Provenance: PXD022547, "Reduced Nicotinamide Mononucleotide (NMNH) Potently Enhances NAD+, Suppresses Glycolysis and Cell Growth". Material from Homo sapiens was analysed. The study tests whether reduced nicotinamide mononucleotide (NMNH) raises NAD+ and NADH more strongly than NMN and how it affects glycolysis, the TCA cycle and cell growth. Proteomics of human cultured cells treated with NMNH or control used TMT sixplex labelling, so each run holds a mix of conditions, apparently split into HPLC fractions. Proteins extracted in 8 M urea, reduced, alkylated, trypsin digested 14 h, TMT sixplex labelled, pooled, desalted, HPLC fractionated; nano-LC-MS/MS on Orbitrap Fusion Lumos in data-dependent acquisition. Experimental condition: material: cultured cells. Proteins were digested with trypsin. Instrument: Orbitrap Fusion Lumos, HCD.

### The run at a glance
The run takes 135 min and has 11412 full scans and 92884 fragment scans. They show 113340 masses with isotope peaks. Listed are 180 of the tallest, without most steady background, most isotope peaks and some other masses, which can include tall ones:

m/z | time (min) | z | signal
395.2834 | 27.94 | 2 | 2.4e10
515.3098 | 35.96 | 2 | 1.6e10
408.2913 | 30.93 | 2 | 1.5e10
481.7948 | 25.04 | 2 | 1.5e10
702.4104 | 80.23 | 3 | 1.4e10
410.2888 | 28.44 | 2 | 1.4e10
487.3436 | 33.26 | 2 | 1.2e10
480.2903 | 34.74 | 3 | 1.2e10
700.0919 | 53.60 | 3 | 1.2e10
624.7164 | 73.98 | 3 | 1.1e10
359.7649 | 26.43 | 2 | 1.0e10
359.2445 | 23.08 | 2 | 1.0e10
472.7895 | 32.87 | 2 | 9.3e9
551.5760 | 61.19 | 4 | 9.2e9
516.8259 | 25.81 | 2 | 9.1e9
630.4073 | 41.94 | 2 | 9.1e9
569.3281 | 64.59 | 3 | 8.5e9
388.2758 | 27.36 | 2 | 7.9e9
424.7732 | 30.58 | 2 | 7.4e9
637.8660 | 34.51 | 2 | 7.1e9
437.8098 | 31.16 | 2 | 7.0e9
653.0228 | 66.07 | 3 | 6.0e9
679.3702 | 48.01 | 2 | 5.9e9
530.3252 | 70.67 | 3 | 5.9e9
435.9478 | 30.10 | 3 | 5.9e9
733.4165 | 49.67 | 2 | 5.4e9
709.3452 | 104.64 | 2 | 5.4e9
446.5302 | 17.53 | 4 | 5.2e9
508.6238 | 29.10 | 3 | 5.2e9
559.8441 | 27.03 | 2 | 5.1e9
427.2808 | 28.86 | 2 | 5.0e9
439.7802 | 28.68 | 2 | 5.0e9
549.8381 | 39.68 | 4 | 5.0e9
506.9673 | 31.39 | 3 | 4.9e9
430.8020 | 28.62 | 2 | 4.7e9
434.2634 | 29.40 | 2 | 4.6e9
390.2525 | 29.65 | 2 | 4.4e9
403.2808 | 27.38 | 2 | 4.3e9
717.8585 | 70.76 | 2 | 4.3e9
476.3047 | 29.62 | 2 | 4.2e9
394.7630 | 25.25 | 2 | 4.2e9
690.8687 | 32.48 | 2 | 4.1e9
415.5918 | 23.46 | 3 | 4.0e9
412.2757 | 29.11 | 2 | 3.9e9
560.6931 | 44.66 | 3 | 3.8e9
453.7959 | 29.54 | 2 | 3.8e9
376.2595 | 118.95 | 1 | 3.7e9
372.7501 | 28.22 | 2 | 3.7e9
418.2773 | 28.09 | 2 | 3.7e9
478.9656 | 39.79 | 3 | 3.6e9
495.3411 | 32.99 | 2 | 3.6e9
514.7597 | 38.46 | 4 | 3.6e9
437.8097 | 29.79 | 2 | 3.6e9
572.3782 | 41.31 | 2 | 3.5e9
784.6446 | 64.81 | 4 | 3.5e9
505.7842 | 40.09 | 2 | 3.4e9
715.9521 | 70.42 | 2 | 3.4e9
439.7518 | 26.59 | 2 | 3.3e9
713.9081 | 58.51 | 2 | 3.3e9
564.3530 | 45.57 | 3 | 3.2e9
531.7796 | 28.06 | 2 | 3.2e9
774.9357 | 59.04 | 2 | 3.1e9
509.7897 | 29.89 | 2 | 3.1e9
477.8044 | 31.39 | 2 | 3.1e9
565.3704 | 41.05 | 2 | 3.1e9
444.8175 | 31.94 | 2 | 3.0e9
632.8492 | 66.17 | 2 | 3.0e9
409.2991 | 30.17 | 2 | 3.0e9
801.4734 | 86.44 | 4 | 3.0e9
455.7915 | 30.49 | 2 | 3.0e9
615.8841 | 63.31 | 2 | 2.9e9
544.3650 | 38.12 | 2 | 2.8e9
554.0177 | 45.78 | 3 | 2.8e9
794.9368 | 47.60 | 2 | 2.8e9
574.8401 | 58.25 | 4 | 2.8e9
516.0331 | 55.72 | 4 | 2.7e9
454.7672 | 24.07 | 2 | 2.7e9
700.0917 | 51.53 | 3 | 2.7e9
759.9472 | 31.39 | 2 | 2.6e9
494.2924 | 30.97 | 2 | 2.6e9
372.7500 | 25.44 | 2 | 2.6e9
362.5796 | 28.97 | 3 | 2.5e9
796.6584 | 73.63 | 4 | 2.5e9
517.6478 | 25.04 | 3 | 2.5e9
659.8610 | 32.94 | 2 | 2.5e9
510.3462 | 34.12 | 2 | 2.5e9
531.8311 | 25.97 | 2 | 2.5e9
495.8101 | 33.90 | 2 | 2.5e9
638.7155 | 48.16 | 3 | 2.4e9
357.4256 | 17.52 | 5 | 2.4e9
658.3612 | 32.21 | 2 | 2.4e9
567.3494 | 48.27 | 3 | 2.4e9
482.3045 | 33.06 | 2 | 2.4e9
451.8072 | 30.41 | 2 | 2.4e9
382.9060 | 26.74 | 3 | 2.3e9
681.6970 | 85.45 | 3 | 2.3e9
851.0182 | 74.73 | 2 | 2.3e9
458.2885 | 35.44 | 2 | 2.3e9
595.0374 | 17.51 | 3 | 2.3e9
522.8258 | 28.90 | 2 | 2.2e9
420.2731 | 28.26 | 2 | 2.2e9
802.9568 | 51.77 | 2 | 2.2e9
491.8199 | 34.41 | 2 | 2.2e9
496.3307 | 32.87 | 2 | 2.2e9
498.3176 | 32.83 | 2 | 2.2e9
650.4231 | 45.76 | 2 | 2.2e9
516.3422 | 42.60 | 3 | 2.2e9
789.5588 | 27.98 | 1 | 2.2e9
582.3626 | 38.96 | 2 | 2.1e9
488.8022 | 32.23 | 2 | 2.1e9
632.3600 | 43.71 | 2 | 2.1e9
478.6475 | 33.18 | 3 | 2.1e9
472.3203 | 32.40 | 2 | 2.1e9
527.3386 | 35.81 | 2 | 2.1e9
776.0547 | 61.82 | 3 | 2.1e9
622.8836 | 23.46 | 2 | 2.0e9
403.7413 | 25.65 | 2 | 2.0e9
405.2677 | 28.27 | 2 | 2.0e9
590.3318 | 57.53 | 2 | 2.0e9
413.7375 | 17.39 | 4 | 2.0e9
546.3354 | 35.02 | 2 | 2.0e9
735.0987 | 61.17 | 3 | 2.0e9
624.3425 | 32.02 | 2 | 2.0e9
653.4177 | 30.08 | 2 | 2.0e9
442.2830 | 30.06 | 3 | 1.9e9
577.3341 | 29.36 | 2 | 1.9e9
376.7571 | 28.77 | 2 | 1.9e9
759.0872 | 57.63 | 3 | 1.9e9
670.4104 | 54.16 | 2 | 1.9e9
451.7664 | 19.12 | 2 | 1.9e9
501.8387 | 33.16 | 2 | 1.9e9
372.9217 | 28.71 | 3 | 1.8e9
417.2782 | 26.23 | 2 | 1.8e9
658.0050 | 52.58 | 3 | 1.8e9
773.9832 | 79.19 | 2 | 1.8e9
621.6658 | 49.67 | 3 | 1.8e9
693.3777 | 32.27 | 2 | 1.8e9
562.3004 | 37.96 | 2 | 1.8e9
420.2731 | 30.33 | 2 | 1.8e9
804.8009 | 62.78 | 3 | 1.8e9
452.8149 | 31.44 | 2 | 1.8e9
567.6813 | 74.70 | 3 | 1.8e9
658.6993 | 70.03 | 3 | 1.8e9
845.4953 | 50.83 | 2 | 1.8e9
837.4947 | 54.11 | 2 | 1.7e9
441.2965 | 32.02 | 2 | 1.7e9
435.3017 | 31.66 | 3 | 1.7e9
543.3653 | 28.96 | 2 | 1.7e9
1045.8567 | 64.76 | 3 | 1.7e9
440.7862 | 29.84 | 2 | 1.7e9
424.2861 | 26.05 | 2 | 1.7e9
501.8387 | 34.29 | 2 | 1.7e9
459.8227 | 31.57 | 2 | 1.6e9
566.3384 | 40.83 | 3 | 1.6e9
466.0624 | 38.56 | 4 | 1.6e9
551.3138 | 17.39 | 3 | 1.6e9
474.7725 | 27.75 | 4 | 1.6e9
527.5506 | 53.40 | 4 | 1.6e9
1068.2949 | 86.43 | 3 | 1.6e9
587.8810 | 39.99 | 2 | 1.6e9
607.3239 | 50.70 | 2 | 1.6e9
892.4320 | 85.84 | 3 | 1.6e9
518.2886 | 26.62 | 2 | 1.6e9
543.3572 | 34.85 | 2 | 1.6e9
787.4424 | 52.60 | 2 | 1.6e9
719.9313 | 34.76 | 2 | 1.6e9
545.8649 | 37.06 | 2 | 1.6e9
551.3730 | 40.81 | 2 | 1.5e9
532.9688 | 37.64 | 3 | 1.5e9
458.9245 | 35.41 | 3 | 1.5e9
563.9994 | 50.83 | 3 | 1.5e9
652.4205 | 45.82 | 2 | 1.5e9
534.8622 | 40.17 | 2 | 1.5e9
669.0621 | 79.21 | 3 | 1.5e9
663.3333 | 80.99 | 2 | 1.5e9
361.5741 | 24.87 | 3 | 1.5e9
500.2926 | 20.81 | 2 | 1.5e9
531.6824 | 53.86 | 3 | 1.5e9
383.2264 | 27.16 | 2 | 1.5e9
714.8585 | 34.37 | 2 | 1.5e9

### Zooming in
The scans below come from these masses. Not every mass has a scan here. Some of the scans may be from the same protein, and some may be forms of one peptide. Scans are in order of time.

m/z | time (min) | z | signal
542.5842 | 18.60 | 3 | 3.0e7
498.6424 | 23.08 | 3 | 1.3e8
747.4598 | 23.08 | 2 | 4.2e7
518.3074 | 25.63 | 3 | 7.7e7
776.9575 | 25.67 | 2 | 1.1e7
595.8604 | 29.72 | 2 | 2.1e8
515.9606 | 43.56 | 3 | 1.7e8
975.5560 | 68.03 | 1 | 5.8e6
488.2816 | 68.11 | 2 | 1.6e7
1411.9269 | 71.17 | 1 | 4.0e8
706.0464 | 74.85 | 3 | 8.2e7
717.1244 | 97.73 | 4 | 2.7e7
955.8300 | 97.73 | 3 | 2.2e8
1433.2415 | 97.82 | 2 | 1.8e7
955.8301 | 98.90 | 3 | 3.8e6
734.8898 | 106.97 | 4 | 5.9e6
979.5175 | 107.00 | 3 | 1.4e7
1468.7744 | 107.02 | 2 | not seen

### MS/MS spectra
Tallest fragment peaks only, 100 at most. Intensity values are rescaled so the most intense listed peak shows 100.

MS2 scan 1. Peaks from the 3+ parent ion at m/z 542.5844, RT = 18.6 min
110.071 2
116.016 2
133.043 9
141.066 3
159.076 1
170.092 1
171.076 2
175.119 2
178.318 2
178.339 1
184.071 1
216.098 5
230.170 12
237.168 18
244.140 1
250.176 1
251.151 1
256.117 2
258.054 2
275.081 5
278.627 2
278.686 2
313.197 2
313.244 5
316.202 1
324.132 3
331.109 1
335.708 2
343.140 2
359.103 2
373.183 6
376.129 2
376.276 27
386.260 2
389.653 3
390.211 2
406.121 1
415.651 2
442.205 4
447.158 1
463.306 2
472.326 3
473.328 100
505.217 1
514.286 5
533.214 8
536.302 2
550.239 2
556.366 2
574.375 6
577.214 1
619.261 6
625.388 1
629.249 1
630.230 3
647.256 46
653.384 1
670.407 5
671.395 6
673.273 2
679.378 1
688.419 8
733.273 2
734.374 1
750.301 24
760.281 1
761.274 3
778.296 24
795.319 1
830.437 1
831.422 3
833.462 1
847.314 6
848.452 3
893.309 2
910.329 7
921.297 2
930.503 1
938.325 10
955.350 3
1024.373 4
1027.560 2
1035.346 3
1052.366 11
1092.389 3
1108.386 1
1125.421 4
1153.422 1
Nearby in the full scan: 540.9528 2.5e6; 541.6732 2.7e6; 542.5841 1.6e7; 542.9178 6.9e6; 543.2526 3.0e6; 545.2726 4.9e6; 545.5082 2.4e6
Interpreted peaks:
y2 473.328
b5 647.256
y1 376.276
b6 778.296
a6 750.301
y2^2+ 237.168
tag ion 230.170
b8 1052.366
b7 938.325
C(cam) immonium 133.043
y4 688.419
b4 533.214
a7 910.329
b3 373.183
y3 574.375
a5 619.261
y4-17 671.395
y4-18 670.407
internal NT 216.098
internal C(cam)N 275.081
a9 1125.421
a8 1024.373
b6^2+ 389.653
b5-17 630.230
y5-17 831.422
b6-17 761.274
y5 848.452
b5^2+ 324.132
b8-17 1035.346
internal C(cam)NT 376.129
y3-18 556.366
y4-18^2+ 335.708
y3-18^2+ 278.686
b7-17 921.297
b2 244.140
b6-18 760.281
internal C(cam)NM 406.121
y5-18 830.437
a4 505.217
b5-18 629.249
b9^2+ 577.214
b9 1153.422
Candidates: {"RSEC(cam)NMC(cam)NTPK(tmt)": "almost certain, 99%"}

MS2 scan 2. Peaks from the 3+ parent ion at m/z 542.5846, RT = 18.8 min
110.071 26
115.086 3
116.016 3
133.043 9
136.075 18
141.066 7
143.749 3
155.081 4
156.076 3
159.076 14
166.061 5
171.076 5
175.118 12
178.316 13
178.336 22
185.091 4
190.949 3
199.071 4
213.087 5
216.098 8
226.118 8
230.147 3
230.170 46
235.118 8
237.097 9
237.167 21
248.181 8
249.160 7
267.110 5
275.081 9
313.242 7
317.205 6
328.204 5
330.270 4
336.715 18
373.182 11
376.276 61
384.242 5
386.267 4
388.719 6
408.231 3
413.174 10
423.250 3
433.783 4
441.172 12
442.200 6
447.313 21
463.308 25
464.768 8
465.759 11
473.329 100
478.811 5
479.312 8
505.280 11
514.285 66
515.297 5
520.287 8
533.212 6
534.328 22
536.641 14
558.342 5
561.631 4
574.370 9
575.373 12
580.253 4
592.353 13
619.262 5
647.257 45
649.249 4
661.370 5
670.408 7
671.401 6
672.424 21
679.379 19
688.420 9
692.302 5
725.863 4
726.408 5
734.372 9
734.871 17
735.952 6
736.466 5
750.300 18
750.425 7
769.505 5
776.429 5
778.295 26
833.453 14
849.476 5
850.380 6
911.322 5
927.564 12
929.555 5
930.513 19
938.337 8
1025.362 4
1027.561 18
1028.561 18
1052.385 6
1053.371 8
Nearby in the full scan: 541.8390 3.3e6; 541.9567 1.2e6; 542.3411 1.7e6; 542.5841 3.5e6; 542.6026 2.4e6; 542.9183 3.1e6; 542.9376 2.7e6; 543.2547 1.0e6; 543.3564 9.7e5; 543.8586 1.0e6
The same precursor as scan 1 and at about the same time. The peaks in common include that scan's b5, b6, b7, y1, y2, y2^2+, y3 and y4.
Interpreted peaks:
y2 473.329
y1 376.276
tag ion 230.170
b5 647.257
b6 778.295
y2^2+ 237.167
a6 750.300
b3 373.182
C(cam) immonium 133.043
y3 574.370
y4 688.420
b7 938.337
y4-18 670.408
b4 533.212
a5 619.262
b4^2+ 267.110
Candidates: {"RSEC(cam)NMC(cam)NTPK(tmt)": "almost certain, 99%"}

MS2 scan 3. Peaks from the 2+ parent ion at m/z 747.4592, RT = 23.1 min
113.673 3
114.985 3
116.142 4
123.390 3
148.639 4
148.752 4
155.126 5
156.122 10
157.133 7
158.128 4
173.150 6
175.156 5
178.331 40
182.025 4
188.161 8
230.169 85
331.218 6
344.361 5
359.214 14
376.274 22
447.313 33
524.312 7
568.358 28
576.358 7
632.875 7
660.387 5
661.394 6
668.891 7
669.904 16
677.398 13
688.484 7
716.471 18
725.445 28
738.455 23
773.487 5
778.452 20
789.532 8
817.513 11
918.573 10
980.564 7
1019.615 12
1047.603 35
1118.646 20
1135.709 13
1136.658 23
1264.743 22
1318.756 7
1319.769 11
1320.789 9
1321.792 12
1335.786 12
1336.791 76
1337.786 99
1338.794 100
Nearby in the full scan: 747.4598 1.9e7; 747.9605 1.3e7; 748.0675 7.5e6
Interpreted peaks:
tag ion 230.169
b5 1047.603
y2 447.313
y6^2+ 568.358
parent-18^2+ 738.455
y1 376.274
b6 1118.646
y5 778.452
b2 716.471
b1 359.214
y4 677.398
y6 1135.709
a5 1019.615
b3 817.513
b4 918.573
a3 789.532
a2 688.484
y3 576.358
b5^2+ 524.312
a1 331.218
y4-17 660.387
Candidates: {"(tmt)-EK(tmt)TTEAK(tmt)": "almost certain, 98%"}

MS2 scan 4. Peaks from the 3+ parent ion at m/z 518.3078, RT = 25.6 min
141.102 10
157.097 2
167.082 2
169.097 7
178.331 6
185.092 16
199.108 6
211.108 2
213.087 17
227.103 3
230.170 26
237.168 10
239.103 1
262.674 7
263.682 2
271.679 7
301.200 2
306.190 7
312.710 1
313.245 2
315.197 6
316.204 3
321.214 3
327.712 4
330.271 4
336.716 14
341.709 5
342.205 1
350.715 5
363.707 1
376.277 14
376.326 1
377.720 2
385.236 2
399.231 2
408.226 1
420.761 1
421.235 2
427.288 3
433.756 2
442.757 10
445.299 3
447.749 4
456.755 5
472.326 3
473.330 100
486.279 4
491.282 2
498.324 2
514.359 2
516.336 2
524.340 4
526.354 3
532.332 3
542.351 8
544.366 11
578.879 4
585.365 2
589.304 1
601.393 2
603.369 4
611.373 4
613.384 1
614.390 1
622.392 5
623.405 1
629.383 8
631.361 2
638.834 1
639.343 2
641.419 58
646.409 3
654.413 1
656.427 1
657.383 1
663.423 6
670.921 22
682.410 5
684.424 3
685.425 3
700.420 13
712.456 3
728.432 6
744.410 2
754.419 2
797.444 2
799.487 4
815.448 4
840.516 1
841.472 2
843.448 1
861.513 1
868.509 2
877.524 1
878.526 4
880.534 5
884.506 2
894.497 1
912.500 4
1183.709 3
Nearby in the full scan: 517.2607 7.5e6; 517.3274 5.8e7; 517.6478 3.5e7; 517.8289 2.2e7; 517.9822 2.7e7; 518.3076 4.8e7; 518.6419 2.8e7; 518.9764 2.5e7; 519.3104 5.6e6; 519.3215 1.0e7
Interpreted peaks:
y2 473.330
y4 641.419
tag ion 230.170
y9^2+ 670.921
b2 213.087
a2 185.092
y1 376.277
internal PSK(tmt)SA 700.420
y3 544.366
y2^2+ 237.168
internal AP-28 141.102
internal PSK(tmt) 542.351
internal PSK(tmt)S 629.383
internal AP 169.097
y10^2+ 728.432
y8^2+ 622.392
b7^2+ 456.755
b7 912.500
y6 799.487
internal PSK(tmt)-18 524.340
b7-18^2+ 447.749
y7^2+ 578.879
internal SK(tmt)SA 603.369
y4^2+ 321.214
internal SK(tmt) 445.299
y5 712.456
internal SK(tmt)S 532.332
y3-18 526.354
internal SK(tmt)-18 427.288
b5^2+ 377.720
internal K(tmt)SA 516.336
b6^2+ 421.235
internal K(tmt)SA-18 498.324
b6 841.472
a7 884.506
b7-18 894.497
y4-18 623.405
y8-18^2+ 613.384
Candidates: {"PDPSK(tmt)SAPAPK(tmt)": "almost certain, 99%"}

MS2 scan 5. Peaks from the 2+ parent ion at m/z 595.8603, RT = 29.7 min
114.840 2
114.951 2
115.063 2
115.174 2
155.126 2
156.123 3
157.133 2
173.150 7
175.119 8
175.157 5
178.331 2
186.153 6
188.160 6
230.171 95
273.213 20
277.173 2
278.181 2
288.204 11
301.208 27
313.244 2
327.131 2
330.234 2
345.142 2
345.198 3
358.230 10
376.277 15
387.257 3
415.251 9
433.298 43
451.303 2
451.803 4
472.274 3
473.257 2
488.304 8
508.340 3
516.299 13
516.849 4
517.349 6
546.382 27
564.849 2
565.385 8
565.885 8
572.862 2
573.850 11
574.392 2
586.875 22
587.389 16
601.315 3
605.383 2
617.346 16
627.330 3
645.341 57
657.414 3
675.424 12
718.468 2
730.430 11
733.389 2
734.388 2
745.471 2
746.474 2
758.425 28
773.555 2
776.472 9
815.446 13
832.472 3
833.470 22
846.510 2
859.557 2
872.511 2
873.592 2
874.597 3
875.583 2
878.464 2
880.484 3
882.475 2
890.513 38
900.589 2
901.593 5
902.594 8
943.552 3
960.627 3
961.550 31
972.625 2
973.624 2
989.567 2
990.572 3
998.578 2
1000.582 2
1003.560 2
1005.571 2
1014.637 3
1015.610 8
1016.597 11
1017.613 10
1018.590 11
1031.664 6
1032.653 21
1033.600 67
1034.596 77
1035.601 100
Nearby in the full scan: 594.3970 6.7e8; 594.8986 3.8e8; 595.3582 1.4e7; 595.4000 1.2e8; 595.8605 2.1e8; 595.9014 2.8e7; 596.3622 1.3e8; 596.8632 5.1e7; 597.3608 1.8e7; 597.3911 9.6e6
Interpreted peaks:
tag ion 230.171
b5 645.341
y2 433.298
y7 890.513
b6 758.425
y3 546.382
b1 301.208
a1 273.213
a5 617.346
y1 376.277
b4 516.299
b7 815.446
y4 675.424
a6 730.430
b2 358.230
y5 776.472
b3 415.251
a4 488.304
y4-18 657.414
a3 387.257
b5-18 627.330
y7-18 872.511
a2 330.234
internal GGTE 345.142
Candidates: {"(tmt)-AGGTEIGK(tmt)": "almost certain, 99%"}

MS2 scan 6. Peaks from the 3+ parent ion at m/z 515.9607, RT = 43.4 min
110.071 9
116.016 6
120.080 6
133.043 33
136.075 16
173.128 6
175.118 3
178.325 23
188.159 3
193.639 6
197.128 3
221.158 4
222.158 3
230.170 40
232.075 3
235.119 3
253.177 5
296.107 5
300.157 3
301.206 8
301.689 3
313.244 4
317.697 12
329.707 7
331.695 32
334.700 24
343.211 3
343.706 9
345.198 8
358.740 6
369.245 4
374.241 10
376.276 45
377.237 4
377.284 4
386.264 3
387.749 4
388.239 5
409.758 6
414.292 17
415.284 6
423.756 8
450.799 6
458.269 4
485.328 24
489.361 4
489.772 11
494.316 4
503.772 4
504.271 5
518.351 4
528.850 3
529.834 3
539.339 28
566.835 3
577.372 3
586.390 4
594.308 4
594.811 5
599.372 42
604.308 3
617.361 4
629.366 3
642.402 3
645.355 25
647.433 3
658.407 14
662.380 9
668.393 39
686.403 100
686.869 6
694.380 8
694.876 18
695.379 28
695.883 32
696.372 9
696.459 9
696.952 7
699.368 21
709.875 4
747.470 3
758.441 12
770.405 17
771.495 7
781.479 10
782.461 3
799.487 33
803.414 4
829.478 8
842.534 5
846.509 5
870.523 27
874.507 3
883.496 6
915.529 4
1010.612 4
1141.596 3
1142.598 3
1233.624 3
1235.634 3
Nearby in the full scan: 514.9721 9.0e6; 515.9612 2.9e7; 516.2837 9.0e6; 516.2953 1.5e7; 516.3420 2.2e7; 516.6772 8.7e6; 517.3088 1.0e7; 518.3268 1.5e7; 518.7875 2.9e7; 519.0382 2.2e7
Interpreted peaks:
y1 376.276
tag ion 230.170
C(cam) immonium 133.043
b3^2+ 331.695
y2 539.339
b3-17 645.355
y3 699.368
y4 770.405
Y immonium 136.075
b4-17 758.441
b3 662.380
b5-17 829.478
b5^2+ 423.756
b1^2+ 193.639
F immonium 120.080
y5 883.496
b5 846.509
b4^2+ 388.239
b6^2+ isotope 504.271
b6^2+ 503.772
y7-18 isotope 1142.598
y7-18 1141.596
Candidates: {"(tmt)-RFEIAC(cam)YK(tmt) via the M+1 peak": "highly likely, 90%", "(tmt)-RDITYEYK(tmt)": "less likely, 10%"}
More than one sequence is compatible with the scan.

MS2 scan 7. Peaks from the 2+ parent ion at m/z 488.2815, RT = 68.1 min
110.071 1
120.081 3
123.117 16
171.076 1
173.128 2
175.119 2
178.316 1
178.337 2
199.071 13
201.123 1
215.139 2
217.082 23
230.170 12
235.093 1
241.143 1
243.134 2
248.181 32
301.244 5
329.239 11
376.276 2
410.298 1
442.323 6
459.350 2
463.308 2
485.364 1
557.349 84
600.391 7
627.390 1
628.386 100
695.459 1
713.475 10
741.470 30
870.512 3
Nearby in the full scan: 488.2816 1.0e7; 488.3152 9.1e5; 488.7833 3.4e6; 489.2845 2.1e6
Interpreted peaks:
b4 628.386
b3 557.349
b5 741.470
y2-18 217.082
tag ion 230.170
b1 329.239
a5 713.475
a4 600.391
b2 442.323
a1 301.244
b6 870.512
internal LE 243.134
internal LE-28 215.139
y2 235.093
Candidates: {"(tmt)-VLDALES": "almost certain, 99%"}

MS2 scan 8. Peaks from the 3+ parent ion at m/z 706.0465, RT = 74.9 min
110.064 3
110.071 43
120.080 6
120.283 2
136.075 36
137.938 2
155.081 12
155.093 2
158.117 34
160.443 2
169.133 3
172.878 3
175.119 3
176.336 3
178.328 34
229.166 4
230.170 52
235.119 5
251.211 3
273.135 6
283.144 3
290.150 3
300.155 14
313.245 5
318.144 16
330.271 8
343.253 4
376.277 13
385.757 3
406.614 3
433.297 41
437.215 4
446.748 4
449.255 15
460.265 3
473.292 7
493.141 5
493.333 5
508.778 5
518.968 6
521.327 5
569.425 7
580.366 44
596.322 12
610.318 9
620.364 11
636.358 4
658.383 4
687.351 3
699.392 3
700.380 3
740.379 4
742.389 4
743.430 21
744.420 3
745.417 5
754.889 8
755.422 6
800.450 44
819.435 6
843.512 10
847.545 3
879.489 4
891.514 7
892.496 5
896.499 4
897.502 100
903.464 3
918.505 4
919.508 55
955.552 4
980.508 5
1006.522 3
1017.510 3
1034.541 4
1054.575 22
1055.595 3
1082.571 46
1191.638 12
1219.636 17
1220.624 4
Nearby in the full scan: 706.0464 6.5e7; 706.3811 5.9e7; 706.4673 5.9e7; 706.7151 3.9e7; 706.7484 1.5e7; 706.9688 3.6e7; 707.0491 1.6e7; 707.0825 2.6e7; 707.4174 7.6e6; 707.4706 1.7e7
Interpreted peaks:
y6 897.502
b5 919.508
tag ion 230.170
b6 1082.571
y3 580.366
y5 800.450
H immonium 110.071
y2 433.297
Y immonium 136.075
a6 1054.575
y4 743.430
b7 1219.636
internal PGY 318.144
y6^2+ 449.255
y1 376.277
a7 1191.638
internal PG 155.081
b7^2+ 610.318
a5 891.514
F immonium 120.080
internal HP 235.119
b1 343.253
b9^2+ 687.351
Candidates: {"(tmt)-INFDK(lac)YHPGYFGK(tmt)": "more likely than not, 75%"}

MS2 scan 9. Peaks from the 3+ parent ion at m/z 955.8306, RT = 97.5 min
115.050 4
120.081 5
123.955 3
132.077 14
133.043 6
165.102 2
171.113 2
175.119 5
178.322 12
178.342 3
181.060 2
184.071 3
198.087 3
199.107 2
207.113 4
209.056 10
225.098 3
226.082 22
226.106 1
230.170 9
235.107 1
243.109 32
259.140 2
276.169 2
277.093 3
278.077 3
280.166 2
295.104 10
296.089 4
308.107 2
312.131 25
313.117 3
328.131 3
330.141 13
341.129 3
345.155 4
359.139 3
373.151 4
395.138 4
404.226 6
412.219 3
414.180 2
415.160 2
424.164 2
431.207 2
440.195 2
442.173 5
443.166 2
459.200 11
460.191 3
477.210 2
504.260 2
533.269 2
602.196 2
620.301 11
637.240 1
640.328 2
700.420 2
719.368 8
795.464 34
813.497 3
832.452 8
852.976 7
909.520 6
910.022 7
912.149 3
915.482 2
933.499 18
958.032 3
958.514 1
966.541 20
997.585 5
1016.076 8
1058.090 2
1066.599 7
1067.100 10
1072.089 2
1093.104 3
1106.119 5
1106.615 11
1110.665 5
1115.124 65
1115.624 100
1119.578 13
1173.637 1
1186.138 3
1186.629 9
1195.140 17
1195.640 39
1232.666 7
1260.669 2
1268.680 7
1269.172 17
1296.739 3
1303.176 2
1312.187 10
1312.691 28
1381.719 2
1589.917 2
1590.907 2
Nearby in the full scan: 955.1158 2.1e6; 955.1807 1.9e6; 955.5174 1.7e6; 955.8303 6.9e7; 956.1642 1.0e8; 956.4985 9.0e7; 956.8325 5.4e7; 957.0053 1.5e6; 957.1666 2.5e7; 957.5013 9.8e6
Interpreted peaks:
y17^2+ isotope 1115.624
y17^2+ 1115.124
y18^2+ isotope 1195.640
y11^2+ 795.464
b2 243.109
y20^2+ isotope 1312.691
b3-18 312.131
b2-17 226.082
y14^2+ 966.541
y8 933.499
y18^2+ 1195.140
y19^2+ isotope 1269.172
y9 1119.578
b3 330.141
y5 620.301
b4-18 459.200
y17-17^2+ 1106.615
y20^2+ 1312.187
y16^2+ isotope 1067.100
y18-17^2+ 1186.629
tag ion 230.170
y15^2+ 1016.076
y7 832.452
y6 719.368
y13^2+ isotope 910.022
y19^2+ 1268.680
y12^2+ 852.976
y16^2+ 1066.599
y10 1232.666
y3 404.226
y13^2+ 909.520
C(cam) immonium 133.043
y1 175.119
y17-18^2+ 1106.119
F immonium 120.081
internal SF-28 207.113
internal SFC(cam) 395.138
b3-17 313.117
internal PTVN 412.219
internal C(cam)PT-18 341.129
y18-18^2+ 1186.138
b2-18 225.098
internal C(cam)PT 359.139
y14-17^2+ 958.032
y11 isotope 1590.907
y4 533.269
internal FC(cam) 308.107
y16-17^2+ 1058.090
internal PTVNLD 640.328
internal PT 199.107
internal NLDK(tmt) 700.420
b4 477.210
y8-18 915.482
internal PT-28 171.113
y11 1589.917
y2 276.169
y20-18^2+ 1303.176
y2-17 259.140
internal SF 235.107
b5 637.240
Candidates: {"NQSFC(cam)PTVNLDK(tmt)LWTLVSEQTR": "almost certain, 99%"}

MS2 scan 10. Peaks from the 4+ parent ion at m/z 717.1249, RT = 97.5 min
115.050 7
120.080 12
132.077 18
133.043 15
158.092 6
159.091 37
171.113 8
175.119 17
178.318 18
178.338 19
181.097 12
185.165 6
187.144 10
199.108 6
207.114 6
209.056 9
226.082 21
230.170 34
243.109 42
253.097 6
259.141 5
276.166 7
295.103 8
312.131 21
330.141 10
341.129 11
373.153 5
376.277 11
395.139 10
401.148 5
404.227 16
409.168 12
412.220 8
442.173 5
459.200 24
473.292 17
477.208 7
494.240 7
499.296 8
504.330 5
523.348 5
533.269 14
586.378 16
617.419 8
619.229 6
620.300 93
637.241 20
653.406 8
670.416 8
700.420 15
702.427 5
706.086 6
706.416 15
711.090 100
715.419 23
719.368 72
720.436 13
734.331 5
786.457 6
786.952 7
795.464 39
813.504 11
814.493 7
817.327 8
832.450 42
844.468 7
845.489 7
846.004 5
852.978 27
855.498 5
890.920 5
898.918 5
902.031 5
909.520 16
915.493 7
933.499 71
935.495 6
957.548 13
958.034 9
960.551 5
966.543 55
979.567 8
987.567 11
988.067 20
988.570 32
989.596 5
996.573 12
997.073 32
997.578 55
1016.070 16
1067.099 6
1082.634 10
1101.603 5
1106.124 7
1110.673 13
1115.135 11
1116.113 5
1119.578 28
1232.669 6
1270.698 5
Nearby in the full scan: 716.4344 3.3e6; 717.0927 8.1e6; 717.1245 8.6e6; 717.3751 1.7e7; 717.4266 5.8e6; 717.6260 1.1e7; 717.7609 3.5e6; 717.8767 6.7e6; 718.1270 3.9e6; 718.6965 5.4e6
The same neutral mass as scan 9, in a different charge state and at about the same time. Recurring here: that scan's y9, y10, y11^2+, y12^2+, y13^2+, y14^2+, y15^2+ and y17^2+.
Interpreted peaks:
y5 620.300
y6 719.368
y8 933.499
y14^2+ 966.543
y7 832.450
b2 243.109
y11^2+ 795.464
W immonium 159.091
tag ion 230.170
y9 1119.578
y12^2+ 852.978
b4-18 459.200
b2-17 226.082
b3-18 312.131
b5 637.241
y1 175.119
internal DK(tmt) 473.292
y13^2+ 909.520
y3 404.227
internal LDK(tmt) 586.378
y15^2+ 1016.070
internal NLDK(tmt) 700.420
C(cam) immonium 133.043
y4 533.269
F immonium 120.080
internal PT-18 181.097
y17^2+ 1115.135
b3 330.141
internal SFC(cam) 395.139
y14-17^2+ 958.034
b7-18 817.327
internal PT-28 171.113
internal PTVN 412.220
y11-17^2+ 786.952
y12-17^2+ 844.468
y8-18 915.493
b4 477.208
y17-18^2+ 1106.124
y2 276.166
internal PT 199.108
y11-18^2+ 786.457
y10 1232.669
b5-18 619.229
y1-17 158.092
y2-17 259.141
Candidates: {"NQSFC(cam)PTVNLDK(tmt)LWTLVSEQTR": "almost certain, 99%"}

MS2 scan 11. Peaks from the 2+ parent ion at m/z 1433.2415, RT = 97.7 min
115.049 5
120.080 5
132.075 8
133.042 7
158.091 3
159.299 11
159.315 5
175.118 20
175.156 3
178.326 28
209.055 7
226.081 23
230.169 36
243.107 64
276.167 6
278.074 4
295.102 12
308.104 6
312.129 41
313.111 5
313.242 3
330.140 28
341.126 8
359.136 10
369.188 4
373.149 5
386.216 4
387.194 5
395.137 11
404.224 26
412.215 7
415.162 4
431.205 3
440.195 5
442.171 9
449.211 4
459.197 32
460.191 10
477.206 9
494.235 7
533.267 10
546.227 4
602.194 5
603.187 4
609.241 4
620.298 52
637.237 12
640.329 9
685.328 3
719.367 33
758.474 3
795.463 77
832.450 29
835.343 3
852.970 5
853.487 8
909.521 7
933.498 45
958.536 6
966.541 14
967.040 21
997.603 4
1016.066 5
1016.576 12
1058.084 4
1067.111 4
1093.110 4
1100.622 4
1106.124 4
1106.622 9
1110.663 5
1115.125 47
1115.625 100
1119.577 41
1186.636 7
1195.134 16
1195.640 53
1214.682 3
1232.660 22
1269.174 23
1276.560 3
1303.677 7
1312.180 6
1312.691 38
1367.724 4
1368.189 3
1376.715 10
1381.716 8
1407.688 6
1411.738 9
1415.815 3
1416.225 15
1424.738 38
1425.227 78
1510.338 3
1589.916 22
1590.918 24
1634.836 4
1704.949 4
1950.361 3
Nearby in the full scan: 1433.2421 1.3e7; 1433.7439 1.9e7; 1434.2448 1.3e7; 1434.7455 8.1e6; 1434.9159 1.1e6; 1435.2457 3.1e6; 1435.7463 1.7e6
Same neutral mass as scan 9, at another charge and at about the same time. Recurring here: scan 9's y11^2+, y12^2+, y13^2+, y14^2+, y15^2+, y17^2+, y18^2+ and y20^2+.
Interpreted peaks:
y17^2+ isotope 1115.625
y11^2+ 795.463
b2 243.107
y5 620.298
y17^2+ 1115.125
y8 933.498
y9 1119.577
b3-18 312.129
parent-17^2+ 1424.738
tag ion 230.169
y6 719.367
b4-18 459.197
y7 832.450
b3 330.140
y3 404.224
y11 isotope 1590.918
b2-17 226.081
y10 1232.660
y11 1589.916
y14^2+ isotope 967.040
y1 175.118
y18^2+ 1195.134
y14^2+ 966.541
b5 637.237
y15^2+ isotope 1016.576
internal SFC(cam) 395.137
internal C(cam)PT 359.136
y4 533.267
b4 477.206
internal PTVNLD 640.329
y17-17^2+ 1106.622
internal C(cam)PT-18 341.126
y13^2+ 909.521
C(cam) immonium 133.042
y18-17^2+ 1186.636
internal PTVN 412.215
y20-17^2+ 1303.677
internal FC(cam) 308.104
y2 276.167
y20^2+ 1312.180
y3-17 387.194
F immonium 120.080
y12^2+ 852.970
y15^2+ 1016.066
b3-17 313.111
a4 449.211
y12 1704.949
y3-18 386.216
y17-18^2+ 1106.124
y16-17^2+ 1058.084
a5 609.241
y1-17 158.091
b11 1276.560
internal K(tmt)LWT 758.474
b7 835.343
Candidates: {"NQSFC(cam)PTVNLDK(tmt)LWTLVSEQTR": "almost certain, 99%"}

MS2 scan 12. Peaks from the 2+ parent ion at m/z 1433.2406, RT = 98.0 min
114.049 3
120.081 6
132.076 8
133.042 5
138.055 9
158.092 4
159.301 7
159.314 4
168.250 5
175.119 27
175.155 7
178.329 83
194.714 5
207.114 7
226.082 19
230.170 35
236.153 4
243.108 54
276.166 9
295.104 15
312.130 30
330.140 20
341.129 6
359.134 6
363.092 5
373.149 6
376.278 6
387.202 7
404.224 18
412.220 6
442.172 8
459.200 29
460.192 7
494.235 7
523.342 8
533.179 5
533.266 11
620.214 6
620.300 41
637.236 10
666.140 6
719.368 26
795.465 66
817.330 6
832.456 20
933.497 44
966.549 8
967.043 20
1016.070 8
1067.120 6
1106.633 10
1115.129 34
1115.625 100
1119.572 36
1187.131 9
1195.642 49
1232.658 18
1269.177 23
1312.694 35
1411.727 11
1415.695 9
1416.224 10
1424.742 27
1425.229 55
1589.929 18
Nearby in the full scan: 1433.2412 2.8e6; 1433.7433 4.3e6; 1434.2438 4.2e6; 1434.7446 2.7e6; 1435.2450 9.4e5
The same precursor as scan 11 and at about the same time. The peaks in common include that scan's y8, y9, y10, y11, y11^2+, y14^2+, y15^2+ and y17^2+.
Interpreted peaks:
y11^2+ 795.465
b2 243.108
y8 933.497
y5 620.300
y9 1119.572
tag ion 230.170
y17^2+ 1115.129
b3-18 312.130
b4-18 459.200
y1 175.119
parent-17^2+ 1424.742
y6 719.368
y7 832.456
b3 330.140
b2-17 226.082
y3 404.224
y11 1589.929
y10 1232.658
y4 533.266
b5 637.236
y2 276.166
y14^2+ 966.549
y15^2+ 1016.070
y3-17 387.202
F immonium 120.081
internal PTVN 412.220
b7-18 817.330
b5-17 620.214
C(cam) immonium 133.042
y1-17 158.092
Candidates: {"NQSFC(cam)PTVNLDK(tmt)LWTLVSEQTR": "almost certain, 99%"}

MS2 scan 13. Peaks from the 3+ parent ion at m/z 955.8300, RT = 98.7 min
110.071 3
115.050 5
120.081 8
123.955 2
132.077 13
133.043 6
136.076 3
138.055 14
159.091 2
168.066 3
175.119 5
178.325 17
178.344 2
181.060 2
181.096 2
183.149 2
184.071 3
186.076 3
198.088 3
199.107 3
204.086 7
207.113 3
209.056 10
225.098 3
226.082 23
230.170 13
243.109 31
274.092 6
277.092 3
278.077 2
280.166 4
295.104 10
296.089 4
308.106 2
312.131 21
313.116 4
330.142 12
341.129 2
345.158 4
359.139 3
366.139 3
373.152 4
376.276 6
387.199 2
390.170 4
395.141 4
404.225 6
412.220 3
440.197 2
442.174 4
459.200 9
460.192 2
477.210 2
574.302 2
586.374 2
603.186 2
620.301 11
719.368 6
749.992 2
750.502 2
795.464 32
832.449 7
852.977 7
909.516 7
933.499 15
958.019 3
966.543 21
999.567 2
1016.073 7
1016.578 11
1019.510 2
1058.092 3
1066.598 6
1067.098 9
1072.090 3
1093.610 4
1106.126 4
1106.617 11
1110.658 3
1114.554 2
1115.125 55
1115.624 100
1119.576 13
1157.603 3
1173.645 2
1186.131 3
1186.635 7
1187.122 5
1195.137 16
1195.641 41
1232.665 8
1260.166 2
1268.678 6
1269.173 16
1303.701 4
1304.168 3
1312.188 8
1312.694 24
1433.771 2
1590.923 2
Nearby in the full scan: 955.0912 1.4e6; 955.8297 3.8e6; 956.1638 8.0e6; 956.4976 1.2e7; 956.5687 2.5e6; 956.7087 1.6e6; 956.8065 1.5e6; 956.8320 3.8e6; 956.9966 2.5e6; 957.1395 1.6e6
The same neutral mass as scan 11, at another charge. Shared peaks include scan 11's y11^2+, y12^2+, y13^2+, y14^2+, y15^2+, y17^2+, y18^2+ and y20^2+.
Interpreted peaks:
y17^2+ isotope 1115.624
y17^2+ 1115.125
y18^2+ isotope 1195.641
y11^2+ 795.464
b2 243.109
b2-17 226.082
y14^2+ 966.543
b3-18 312.131
y19^2+ isotope 1269.173
y18^2+ 1195.137
y8 933.499
y9 1119.576
tag ion 230.170
b3 330.142
y5 620.301
y17-17^2+ 1106.617
y15^2+ isotope 1016.578
y16^2+ isotope 1067.098
b4-18 459.200
F immonium 120.081
y20^2+ 1312.188
y10 1232.665
y7 832.449
y12^2+ 852.977
y15^2+ 1016.073
y13^2+ 909.516
y18-17^2+ 1186.635
y19^2+ 1268.678
y3 404.225
y16^2+ 1066.598
y6 719.368
C(cam) immonium 133.043
y1 175.119
b3-17 313.116
y17-18^2+ 1106.126
internal SFC(cam) 395.141
y16-17^2+ 1058.092
b2-18 225.098
internal C(cam)PT 359.139
y14-17^2+ 958.019
y18-18^2+ 1186.131
internal PTVN 412.220
internal PT 199.107
internal C(cam)PT-18 341.129
internal FC(cam) 308.106
internal PT-18 181.096
W immonium 159.091
y19-17^2+ 1260.166
y3-17 387.199
internal LDK(tmt) 586.374
b4 477.210
Candidates: {"NQSFC(cam)PTVNLDK(tmt)LWTLVSEQTR": "almost certain, 99%"}

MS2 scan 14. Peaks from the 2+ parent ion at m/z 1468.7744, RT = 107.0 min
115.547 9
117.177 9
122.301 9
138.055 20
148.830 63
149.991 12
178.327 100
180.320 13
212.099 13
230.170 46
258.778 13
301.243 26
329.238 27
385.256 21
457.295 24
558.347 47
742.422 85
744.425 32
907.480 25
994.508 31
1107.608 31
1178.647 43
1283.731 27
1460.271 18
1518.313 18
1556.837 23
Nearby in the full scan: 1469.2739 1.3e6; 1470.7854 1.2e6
Interpreted peaks:
y7 742.422
b4 558.347
tag ion 230.170
b9 1178.647
b5 744.425
b8 1107.608
b7 994.508
b1 329.238
y12 1283.731
a1 301.243
b6 907.480
b3 457.295
y15 1556.837
y3 385.256
parent-17^2+ 1460.271
Candidates: {"(tmt)-VAGTWYSLAMAASDISLLDAQSAPLR": "highly likely, 90%"}

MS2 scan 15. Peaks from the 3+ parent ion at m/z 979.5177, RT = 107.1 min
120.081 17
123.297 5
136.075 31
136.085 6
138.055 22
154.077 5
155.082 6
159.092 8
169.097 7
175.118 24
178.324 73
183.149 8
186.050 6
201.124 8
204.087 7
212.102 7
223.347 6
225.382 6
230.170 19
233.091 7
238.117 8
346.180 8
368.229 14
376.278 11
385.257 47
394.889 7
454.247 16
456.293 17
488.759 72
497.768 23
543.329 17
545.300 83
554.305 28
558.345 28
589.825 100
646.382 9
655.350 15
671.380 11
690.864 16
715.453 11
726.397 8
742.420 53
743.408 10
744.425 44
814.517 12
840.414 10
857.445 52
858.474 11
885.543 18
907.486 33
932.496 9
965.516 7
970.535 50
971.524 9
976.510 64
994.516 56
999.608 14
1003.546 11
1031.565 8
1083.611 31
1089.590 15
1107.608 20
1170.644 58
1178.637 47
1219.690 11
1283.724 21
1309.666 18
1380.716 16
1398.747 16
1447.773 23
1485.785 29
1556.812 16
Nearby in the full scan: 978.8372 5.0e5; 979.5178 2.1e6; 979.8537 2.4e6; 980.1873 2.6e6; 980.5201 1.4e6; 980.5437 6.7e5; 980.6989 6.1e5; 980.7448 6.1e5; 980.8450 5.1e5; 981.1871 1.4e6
The same neutral mass as scan 14, at another charge and at about the same time. Recurring here: scan 14's b6, b7, b8, b9, y3, y7, y12 and y15.
Interpreted peaks:
b7-18 976.510
y11 1170.644
b7 994.516
y7 742.420
y8 857.445
y9 970.535
b9 1178.637
y3 385.257
b5 744.425
b6 907.486
Y immonium 136.075
y10 1083.611
y14 1485.785
b4 558.345
y1 175.118
y12 1283.724
b8 1107.608
tag ion 230.170
b10 1309.666
y4 456.293
y5 543.329
y15 1556.812
b11 1380.716
y13 1398.747
b8-18 1089.590
y3-17 368.229
y6 671.380
y14^2+ 743.408
y8-17 840.414
W immonium 159.092
internal SL 201.124
internal AP 169.097
Candidates: {"(tmt)-VAGTWYSLAMAASDISLLDAQSAPLR": "almost certain, 99%"}

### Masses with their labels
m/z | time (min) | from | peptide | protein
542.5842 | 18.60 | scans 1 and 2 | RSEC(cam)NMC(cam)NTPK(tmt) | ZRANB2
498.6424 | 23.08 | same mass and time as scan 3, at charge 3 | (tmt)-EK(tmt)TTEAK(tmt) | ZRANB2
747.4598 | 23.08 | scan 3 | (tmt)-EK(tmt)TTEAK(tmt) | ZRANB2
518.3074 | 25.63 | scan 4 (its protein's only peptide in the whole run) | PDPSK(tmt)SAPAPK(tmt) | H2BC26 (rests on one peptide)
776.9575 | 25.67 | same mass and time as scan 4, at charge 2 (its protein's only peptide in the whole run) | PDPSK(tmt)SAPAPK(tmt) | H2BC26 (rests on one peptide)
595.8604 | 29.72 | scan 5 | (tmt)-AGGTEIGK(tmt) | ZRANB2
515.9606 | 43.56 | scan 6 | (tmt)-RFEIAC(cam)YK(tmt) via the M+1 peak | SBDS
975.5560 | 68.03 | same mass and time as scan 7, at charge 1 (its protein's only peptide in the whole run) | (tmt)-VLDALES | TBC1D23 (rests on one peptide)
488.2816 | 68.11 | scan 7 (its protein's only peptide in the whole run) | (tmt)-VLDALES | TBC1D23 (rests on one peptide)
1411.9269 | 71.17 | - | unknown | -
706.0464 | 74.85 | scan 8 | (tmt)-INFDK(lac)YHPGYFGK(tmt) (uncertain) | RPL27A, if the peptide is right
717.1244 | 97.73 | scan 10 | NQSFC(cam)PTVNLDK(tmt)LWTLVSEQTR | RPL27A
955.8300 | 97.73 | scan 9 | NQSFC(cam)PTVNLDK(tmt)LWTLVSEQTR | RPL27A
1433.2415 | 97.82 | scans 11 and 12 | NQSFC(cam)PTVNLDK(tmt)LWTLVSEQTR | RPL27A
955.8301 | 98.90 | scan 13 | NQSFC(cam)PTVNLDK(tmt)LWTLVSEQTR | RPL27A
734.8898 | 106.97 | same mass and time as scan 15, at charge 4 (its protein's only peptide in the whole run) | (tmt)-VAGTWYSLAMAASDISLLDAQSAPLR | LGB of Bos taurus, a contaminant (rests on one peptide)
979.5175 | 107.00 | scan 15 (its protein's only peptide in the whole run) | (tmt)-VAGTWYSLAMAASDISLLDAQSAPLR | LGB of Bos taurus, a contaminant (rests on one peptide)
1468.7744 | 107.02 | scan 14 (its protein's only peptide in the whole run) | (tmt)-VAGTWYSLAMAASDISLLDAQSAPLR | LGB of Bos taurus, a contaminant (rests on one peptide)

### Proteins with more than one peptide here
- Scans 1, 2, 3 and 5: 3 peptides of Zinc finger Ran-binding domain-containing protein 2 (ZRANB2, O95218). These scans cover residues 37-43, 47-54 and 82-92 of its 330 residues.